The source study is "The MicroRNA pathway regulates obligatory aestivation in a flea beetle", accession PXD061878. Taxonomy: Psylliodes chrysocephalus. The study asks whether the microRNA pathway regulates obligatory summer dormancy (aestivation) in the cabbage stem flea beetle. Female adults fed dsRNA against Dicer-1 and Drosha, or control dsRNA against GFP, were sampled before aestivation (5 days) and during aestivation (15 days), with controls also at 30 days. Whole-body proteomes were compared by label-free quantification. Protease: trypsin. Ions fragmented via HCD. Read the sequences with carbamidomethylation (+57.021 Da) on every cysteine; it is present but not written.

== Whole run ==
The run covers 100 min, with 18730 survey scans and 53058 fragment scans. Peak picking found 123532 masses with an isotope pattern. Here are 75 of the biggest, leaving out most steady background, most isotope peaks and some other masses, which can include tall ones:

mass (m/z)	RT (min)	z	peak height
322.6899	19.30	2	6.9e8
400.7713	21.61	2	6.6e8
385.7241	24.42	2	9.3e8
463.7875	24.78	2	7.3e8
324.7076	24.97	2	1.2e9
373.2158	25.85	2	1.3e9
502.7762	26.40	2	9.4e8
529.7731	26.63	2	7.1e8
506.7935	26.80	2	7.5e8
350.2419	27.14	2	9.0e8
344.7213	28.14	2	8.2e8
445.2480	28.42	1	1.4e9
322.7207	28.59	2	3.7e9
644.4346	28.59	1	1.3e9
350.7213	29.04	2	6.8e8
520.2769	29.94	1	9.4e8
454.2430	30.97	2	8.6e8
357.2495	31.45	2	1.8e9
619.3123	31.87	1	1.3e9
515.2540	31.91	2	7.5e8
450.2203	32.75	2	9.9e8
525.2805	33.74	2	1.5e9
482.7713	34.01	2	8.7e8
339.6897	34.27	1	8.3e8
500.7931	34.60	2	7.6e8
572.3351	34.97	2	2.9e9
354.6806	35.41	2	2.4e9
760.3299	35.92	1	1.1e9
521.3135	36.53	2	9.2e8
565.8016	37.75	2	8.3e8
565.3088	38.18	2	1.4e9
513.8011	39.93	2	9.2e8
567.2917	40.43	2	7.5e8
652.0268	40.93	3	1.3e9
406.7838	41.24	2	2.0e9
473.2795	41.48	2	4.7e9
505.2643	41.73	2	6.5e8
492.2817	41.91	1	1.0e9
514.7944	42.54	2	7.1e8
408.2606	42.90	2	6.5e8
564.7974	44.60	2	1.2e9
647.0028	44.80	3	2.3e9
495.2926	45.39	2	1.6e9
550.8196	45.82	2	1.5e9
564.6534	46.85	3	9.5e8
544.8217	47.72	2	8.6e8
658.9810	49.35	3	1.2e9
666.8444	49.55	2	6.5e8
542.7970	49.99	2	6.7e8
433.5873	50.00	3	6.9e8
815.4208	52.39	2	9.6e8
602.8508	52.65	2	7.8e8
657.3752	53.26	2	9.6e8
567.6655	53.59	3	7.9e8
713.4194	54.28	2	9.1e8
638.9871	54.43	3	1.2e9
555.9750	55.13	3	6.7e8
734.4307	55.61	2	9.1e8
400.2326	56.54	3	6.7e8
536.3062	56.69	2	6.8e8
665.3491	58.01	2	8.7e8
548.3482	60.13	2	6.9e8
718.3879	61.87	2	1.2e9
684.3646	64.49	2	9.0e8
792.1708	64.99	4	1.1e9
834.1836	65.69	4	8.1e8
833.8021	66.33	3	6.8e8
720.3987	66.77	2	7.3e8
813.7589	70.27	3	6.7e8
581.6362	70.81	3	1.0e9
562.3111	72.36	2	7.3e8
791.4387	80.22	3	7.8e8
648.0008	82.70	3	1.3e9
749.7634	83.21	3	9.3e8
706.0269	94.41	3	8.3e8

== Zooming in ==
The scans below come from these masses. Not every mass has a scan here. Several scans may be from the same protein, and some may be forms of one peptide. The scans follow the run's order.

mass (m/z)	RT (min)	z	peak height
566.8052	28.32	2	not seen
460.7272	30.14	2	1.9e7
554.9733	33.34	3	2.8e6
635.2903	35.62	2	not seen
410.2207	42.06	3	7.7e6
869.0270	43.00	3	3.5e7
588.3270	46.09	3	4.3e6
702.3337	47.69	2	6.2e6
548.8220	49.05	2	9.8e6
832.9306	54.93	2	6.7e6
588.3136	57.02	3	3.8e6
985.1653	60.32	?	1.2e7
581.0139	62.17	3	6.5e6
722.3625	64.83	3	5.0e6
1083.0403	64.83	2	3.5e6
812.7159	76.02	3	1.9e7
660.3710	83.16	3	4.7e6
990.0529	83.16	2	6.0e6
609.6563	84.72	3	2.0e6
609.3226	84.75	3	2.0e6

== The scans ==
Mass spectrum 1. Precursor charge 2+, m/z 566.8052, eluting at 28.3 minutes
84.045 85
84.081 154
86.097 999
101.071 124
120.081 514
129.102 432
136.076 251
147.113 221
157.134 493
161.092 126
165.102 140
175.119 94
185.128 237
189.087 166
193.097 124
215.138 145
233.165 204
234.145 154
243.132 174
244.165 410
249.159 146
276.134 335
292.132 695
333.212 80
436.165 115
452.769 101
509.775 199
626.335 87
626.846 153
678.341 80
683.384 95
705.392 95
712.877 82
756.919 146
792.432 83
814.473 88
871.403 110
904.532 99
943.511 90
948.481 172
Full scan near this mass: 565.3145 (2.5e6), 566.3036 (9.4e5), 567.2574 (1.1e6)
Assignment: ALDQCVLVSK (prob. 0.99)
Assignments: 86.097 immonium L/I; 157.134 a2; 129.102 y1-H2O; 185.128 b2; 147.113 y1; 948.481 y8; 234.145 y2; 84.081 immonium K-NH3; 101.071 immonium Q; 705.392 y6; 84.045 immonium Q-NH3; 333.212 y3

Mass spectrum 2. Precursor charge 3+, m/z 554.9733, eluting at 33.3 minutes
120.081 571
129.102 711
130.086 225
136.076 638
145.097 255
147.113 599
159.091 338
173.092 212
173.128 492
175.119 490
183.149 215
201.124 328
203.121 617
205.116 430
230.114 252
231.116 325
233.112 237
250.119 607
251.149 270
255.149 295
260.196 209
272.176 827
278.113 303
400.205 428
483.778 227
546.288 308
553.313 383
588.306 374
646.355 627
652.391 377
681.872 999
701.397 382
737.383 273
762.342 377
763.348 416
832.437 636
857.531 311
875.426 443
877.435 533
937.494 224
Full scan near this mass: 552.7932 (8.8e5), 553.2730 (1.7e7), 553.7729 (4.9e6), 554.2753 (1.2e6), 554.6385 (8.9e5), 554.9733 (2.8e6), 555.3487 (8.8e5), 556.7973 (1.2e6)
Assignment: WIAPITDSPKPPPSR with an M+1 precursor (prob. 0.70); anything else (prob. 0.30)
Assignments: 681.872 y13 2+; 272.176 a2; 646.355 y12 2+; 175.119 y1; 553.313 y5; 159.091 immonium W; 546.288 b10-H2O 2+

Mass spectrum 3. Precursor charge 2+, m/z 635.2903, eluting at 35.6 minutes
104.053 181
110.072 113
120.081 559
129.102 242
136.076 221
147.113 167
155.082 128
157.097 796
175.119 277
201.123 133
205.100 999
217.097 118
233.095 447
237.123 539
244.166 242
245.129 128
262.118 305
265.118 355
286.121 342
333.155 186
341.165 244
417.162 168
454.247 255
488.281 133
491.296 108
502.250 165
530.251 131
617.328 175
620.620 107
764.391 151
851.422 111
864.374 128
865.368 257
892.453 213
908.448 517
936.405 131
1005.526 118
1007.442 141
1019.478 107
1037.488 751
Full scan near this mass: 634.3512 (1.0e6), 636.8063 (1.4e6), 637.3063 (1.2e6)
Assignment: TMEGSFEEIAR (prob. 0.99)
Assignments: 205.100 a2; 1037.488 y9; 120.081 immonium F; 908.448 y8; 233.095 b2; 175.119 y1; 104.053 immonium M; 617.328 y5; 764.391 y6; 488.281 y4; 851.422 y7; 1019.478 y9-H2O

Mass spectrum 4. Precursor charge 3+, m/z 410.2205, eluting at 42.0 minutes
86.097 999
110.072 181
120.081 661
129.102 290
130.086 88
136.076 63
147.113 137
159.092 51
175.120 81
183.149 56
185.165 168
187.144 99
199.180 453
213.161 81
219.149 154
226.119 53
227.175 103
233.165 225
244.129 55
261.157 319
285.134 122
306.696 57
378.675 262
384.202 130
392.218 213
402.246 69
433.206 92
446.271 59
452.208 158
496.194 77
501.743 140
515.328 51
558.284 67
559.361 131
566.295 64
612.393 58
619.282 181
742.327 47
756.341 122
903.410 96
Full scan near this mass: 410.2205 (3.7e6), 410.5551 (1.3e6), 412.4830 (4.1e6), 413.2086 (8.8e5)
Assignment: LLVFHWGDNK (prob. 0.99)
Assignments: 86.097 immonium L/I; 120.081 immonium F; 199.180 a2; 261.157 y2; 129.102 y1-H2O; 378.675 y6 2+; 110.072 immonium H; 619.282 y5; 185.165 int. LV-CO; 452.208 y7 2+; 501.743 y8 2+; 147.113 y1; 384.202 int. VFH; 756.341 y6; 285.134 int. FH; 227.175 b2; 903.410 y7; 433.206 y4; 130.086 y1-NH3; 213.161 int. LV; 496.194 int. HWGD; 558.284 y9 2+; 244.129 y2-NH3; 159.092 immonium W

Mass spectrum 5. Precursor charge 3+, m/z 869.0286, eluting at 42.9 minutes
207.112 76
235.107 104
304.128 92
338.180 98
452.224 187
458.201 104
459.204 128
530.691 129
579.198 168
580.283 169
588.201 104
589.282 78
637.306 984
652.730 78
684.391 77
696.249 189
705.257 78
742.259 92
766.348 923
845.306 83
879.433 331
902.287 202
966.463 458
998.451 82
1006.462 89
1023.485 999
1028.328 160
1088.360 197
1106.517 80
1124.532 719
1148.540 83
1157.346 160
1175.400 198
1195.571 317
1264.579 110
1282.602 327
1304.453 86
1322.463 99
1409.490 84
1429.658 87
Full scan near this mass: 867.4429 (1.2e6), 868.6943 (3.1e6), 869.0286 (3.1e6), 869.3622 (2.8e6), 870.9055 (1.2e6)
Assignment: unassigned

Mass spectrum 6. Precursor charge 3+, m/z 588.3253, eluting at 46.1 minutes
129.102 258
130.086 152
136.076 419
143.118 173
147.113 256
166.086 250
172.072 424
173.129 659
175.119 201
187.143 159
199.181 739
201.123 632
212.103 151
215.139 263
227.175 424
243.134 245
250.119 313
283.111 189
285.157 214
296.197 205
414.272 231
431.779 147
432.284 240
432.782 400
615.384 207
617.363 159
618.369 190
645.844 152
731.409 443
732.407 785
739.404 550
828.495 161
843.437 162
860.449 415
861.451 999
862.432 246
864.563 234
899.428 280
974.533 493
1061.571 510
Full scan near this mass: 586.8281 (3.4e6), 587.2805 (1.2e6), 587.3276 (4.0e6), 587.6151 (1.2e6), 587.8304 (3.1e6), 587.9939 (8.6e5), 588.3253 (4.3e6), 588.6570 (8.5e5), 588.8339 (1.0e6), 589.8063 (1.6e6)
Assignment: NGIGIQEHASIDLPGIK with an M+1 precursor (prob. 0.75); anything else (prob. 0.25)
Assignments: 739.404 y14 2+; 172.072 b2; 129.102 y1-H2O; 147.113 y1; 414.272 y4; 285.157 b3; 645.844 y12-NH3 2+; 130.086 y1-NH3

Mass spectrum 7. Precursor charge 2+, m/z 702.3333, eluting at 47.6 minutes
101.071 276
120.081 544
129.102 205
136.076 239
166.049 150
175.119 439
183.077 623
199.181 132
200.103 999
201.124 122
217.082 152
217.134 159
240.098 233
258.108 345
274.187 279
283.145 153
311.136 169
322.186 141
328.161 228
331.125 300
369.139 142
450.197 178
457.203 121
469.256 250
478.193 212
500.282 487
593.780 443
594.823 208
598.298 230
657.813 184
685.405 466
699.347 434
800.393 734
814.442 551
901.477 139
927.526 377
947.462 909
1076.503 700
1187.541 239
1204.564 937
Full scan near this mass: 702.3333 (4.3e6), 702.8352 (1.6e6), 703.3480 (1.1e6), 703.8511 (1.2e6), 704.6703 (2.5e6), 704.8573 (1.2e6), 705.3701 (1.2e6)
Assignment: AQQEFTTEFFR (prob. 0.99)
Assignments: 200.103 b2; 1204.564 y9; 947.462 y7; 800.393 y6; 1076.503 y8; 183.077 b2-NH3; 120.081 immonium F; 593.780 y9-H2O 2+; 175.119 y1; 699.347 y5; 258.108 int. QE; 101.071 immonium Q; 469.256 y3; 1187.541 y9-NH3; 240.098 int. QE-H2O; 598.298 y4; 328.161 b3; 657.813 y10-H2O 2+; 311.136 b3-NH3; 322.186 y2; 457.203 b4

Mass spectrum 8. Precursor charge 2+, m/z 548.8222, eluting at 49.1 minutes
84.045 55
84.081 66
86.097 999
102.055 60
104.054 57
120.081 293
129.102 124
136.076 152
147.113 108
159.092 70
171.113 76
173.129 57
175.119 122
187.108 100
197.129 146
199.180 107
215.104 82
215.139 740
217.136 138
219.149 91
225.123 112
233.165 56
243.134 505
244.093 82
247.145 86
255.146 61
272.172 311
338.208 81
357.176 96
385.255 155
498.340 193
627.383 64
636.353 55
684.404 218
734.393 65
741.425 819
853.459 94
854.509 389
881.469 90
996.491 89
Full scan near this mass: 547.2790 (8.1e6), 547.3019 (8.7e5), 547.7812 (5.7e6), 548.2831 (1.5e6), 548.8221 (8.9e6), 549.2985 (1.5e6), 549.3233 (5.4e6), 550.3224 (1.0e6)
Assignment: ELLGGEIIPR (prob. 0.99)
Assignments: 86.097 immonium L/I; 741.425 y7; 215.139 a2; 243.134 b2; 854.509 y8; 272.172 y2; 684.404 y6; 498.340 y4; 385.255 y3; 175.119 y1; 225.123 b2-H2O; 357.176 int. LGGE; 244.093 int. GGE; 338.208 b3-H2O; 171.113 int. LG; 627.383 y5; 255.146 y2-NH3; 102.055 a1; 84.045 immonium E-H2O

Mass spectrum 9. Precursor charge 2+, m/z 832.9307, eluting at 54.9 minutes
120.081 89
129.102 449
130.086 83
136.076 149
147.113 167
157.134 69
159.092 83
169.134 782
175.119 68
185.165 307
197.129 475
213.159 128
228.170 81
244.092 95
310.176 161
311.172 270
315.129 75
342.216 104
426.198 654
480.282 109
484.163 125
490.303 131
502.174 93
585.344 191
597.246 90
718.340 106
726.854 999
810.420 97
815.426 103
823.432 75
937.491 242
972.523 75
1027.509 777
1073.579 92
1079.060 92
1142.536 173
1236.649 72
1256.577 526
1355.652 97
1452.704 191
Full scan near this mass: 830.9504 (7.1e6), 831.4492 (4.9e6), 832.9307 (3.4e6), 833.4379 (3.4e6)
Assignment: LVPVNDPDSTFGLYK (prob. 0.99)
Assignments: 726.854 y13 2+; 169.134 int. VP-CO; 1027.509 y9; 426.198 int. PVND; 1256.577 y11; 197.129 int. VP; 129.102 y1-H2O; 185.165 a2; 311.172 int. PVN; 1452.704 y13; 1142.536 y10; 147.113 y1; 310.176 y2; 136.076 immonium Y; 213.159 b2; 480.282 y4; 718.340 y13-NH3 2+; 815.426 y7; 1355.652 y12; 120.081 immonium F; 130.086 y1-NH3

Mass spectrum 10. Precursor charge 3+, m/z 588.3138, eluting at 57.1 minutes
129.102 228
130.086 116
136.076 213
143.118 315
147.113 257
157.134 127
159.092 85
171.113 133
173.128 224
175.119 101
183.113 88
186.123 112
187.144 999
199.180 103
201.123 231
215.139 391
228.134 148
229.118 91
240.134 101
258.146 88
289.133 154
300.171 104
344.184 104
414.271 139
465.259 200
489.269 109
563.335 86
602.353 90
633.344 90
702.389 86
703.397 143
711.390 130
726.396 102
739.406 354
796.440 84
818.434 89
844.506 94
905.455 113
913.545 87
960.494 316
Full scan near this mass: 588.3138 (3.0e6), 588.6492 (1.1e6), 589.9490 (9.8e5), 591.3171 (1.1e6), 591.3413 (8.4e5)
Assignment: TITLEVEASDTIENVK with an M+1 precursor (prob. 0.90)
Assignments: 187.144 a2; 215.139 b2; 147.113 y1; 129.102 y1-H2O; 703.397 y6; 130.086 y1-NH3; 905.455 y8; 489.269 y4; 344.184 int. TLE; 602.353 y5; 818.434 y7

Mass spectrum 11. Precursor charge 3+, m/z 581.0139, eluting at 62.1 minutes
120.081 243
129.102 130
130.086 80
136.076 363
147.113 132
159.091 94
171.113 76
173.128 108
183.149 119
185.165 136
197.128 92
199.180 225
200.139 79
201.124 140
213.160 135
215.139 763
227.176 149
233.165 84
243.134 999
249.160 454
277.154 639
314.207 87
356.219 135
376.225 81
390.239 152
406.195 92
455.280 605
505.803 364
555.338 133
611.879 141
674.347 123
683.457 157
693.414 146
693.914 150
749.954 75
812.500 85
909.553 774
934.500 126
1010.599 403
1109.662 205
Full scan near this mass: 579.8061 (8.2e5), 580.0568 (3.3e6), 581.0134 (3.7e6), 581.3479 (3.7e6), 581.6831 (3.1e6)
Assignment: LEIYLVTPEGLRPIK (prob. 0.99)
Assignments: 243.134 b2; 909.553 y8; 215.139 a2; 277.154 int. IY; 455.280 y8 2+; 249.160 int. IY-CO; 1010.599 y9; 505.803 y9 2+; 136.076 immonium Y; 1109.662 y10; 683.457 y6; 390.239 int. IYL; 693.914 y12 2+ isotope; 693.414 y12 2+; 611.879 y11 2+; 201.124 int. VT; 185.165 int. LV-CO; 213.160 int. LV; 356.219 b3; 555.338 y10 2+; 147.113 y1; 129.102 y1-H2O; 173.128 int. VT-CO; 406.195 int. EIY; 314.207 int. LVT; 812.500 y7; 376.225 int. YLV; 130.086 y1-NH3; 171.113 int. GL; 749.954 y13 2+

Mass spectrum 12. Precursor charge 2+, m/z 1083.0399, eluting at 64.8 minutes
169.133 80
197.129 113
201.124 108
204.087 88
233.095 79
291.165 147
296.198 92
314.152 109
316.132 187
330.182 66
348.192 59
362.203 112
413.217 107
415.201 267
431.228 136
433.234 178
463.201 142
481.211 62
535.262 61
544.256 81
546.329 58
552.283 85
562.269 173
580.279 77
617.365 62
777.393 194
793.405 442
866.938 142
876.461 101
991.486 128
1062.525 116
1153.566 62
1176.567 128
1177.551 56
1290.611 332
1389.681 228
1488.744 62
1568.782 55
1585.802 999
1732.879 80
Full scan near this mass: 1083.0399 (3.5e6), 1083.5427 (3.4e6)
Assignment: VTMTFPVVNNADVCAIAASGK (prob. 0.99)
Assignments: 1585.802 y16; 793.405 y16 2+; 1290.611 y13; 415.201 b4-H2O; 1389.681 y14; 777.393 y8; 562.269 b5-H2O; 291.165 y3; 866.938 y17 2+; 1176.567 y12; 991.486 y10; 1062.525 y11; 197.129 int. PV; 362.203 y4; 314.152 b3-H2O; 201.124 b2; 876.461 y9; 296.198 int. PVV; 552.283 a5; 1732.879 y17; 169.133 int. PV-CO; 233.095 int. TM; 580.279 b5; 481.211 int. TMTF; 617.365 y7; 1488.744 y15; 546.329 y6; 1568.782 y16-NH3

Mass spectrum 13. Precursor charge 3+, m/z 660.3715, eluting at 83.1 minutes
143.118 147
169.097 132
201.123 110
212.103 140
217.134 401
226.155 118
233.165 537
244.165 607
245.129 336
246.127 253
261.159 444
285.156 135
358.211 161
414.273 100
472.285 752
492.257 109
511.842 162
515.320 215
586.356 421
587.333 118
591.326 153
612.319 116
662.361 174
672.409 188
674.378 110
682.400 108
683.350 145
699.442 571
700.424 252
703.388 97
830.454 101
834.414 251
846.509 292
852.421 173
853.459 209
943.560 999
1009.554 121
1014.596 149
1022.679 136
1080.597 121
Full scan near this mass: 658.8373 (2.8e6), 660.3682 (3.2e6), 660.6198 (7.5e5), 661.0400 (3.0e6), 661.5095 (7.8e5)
Assignment: FLVGFSGGSLAPFLATGLPK (prob. 0.99)
Assignments: 943.560 y9; 472.285 y9 2+; 244.165 y2; 699.442 y7; 233.165 a2; 261.159 b2; 586.356 y6; 217.134 int. PF-CO; 245.129 int. PF; 846.509 y8; 834.414 b9-H2O; 515.320 y5; 852.421 b9; 358.211 int. PFL; 1014.596 y10; 169.097 int. AP; 226.155 y2-H2O; 201.123 int. SL; 414.273 y4

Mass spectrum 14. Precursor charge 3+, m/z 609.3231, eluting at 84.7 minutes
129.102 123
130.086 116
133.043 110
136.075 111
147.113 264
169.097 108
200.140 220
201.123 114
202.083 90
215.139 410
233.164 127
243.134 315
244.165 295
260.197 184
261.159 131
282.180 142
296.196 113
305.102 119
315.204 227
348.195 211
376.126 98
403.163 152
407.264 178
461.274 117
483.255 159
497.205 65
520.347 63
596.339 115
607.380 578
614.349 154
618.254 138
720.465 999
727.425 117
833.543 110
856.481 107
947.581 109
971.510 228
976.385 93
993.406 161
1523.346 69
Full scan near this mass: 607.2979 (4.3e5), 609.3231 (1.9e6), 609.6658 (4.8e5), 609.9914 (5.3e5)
Assignment: LECSQFNNIISLFLK (prob. 0.99)
Assignments: 720.465 y6; 607.380 y5; 215.139 a2; 243.134 b2; 147.113 y1; 260.197 y2; 407.264 y3; 993.406 b8; 403.163 b3; 618.254 b5; 261.159 int. LF; 233.164 int. LF-CO; 129.102 y1-H2O; 461.274 int. ISLF; 130.086 y1-NH3; 596.339 y10-NH3 2+; 201.123 int. IS; 133.043 immonium C(cam); 833.543 y7; 947.581 y8; 376.126 int. CSQ; 976.385 b8-NH3; 520.347 y4
Likely co-fragmented peptide: NSPAIIFIDELDAIAPK/3 at m/z 609.67, with 202.083 b2; 244.165 y2; 315.204 y3; 483.255 b5; 614.349 y6; 856.481 y8; 971.510 b9

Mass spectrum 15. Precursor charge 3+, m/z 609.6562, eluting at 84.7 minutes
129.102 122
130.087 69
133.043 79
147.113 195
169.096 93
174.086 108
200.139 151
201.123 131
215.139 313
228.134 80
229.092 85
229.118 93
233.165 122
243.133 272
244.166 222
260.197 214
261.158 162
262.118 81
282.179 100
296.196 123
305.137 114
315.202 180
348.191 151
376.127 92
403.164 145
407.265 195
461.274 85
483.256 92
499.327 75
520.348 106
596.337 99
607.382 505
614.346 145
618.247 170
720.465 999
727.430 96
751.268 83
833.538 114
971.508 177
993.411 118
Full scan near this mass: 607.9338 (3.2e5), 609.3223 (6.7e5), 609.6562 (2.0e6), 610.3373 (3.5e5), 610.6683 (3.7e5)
Assignment: LECSQFNNIISLFLK with an M+1 precursor (prob. 0.99)
Assignments: 720.465 y6; 607.382 y5; 215.139 a2; 243.133 b2; 260.197 y2; 407.265 y3; 147.113 y1; 261.158 int. LF; 348.191 int. SLF; 200.139 int. NI-CO; 403.164 b3; 201.123 int. IS; 129.102 y1-H2O; 233.165 int. LF-CO; 993.411 b8; 520.348 y4; 596.337 y10-NH3 2+; 376.127 int. CSQ; 461.274 int. ISLF; 229.092 int. NN; 262.118 int. FN; 228.134 int. NI; 133.043 immonium C(cam); 130.087 y1-NH3

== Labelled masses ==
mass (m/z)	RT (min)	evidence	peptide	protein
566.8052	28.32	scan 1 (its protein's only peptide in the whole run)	ALDQCVLVSK	Gamma-soluble NSF attachment protein (A0A9P0CMR2) (rests on one peptide)
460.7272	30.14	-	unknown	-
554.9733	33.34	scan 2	WIAPITDSPKPPPSR with an M+1 precursor (uncertain)	6-phosphogluconolactonase (A0A9P0G4B4), if the peptide is right
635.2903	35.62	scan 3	TMEGSFEEIAR	DNA damage-binding protein 1 (A0A9P0GG15)
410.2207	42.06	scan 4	LLVFHWGDNK	DNA damage-binding protein 1 (A0A9P0GG15)
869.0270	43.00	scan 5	unknown	-
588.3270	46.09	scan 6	NGIGIQEHASIDLPGIK with an M+1 precursor (uncertain)	DNA damage-binding protein 1 (A0A9P0GG15), if the peptide is right
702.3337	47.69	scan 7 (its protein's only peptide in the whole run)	AQQEFTTEFFR	Secretory carrier-associated membrane protein (A0A9P0G7U1) (rests on one peptide)
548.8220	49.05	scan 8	ELLGGEIIPR	DNA damage-binding protein 1 (A0A9P0GG15)
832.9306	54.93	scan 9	LVPVNDPDSTFGLYK	6-phosphogluconolactonase (A0A9P0G4B4)
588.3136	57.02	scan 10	TITLEVEASDTIENVK with an M+1 precursor	a variant or close relative of Ubiquitin-ribosomal protein eS31 fusion protein (A0A9P0D404)
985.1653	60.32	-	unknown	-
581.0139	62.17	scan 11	LEIYLVTPEGLRPIK	DNA damage-binding protein 1 (A0A9P0GG15)
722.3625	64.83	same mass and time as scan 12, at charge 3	VTMTFPVVNNADVCAIAASGK	6-phosphogluconolactonase (A0A9P0G4B4)
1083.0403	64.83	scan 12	VTMTFPVVNNADVCAIAASGK	6-phosphogluconolactonase (A0A9P0G4B4)
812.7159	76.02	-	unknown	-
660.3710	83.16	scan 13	FLVGFSGGSLAPFLATGLPK	6-phosphogluconolactonase (A0A9P0G4B4)
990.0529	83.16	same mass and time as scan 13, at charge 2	FLVGFSGGSLAPFLATGLPK	6-phosphogluconolactonase (A0A9P0G4B4)
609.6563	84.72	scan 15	LECSQFNNIISLFLK with an M+1 precursor	DNA damage-binding protein 1 (A0A9P0GG15)
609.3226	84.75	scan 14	LECSQFNNIISLFLK	DNA damage-binding protein 1 (A0A9P0GG15)

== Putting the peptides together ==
- Scans 3, 4, 8, 11, 14 and 15: 5 peptides of DNA damage-binding protein 1 (PSYICH_LOCUS14499, A0A9P0GG15). These scans cover residues 39-53, 578-587, 853-862, 906-920 and 942-952 of its 1135 residues. Scan 6 may belong here too.
- Scans 9, 12 and 13: 3 peptides of 6-phosphogluconolactonase (PSYICH_LOCUS2358, A0A9P0G4B4). These scans cover residues 34-53, 70-84 and 176-196 of its 238 residues. Scan 2 may belong here too.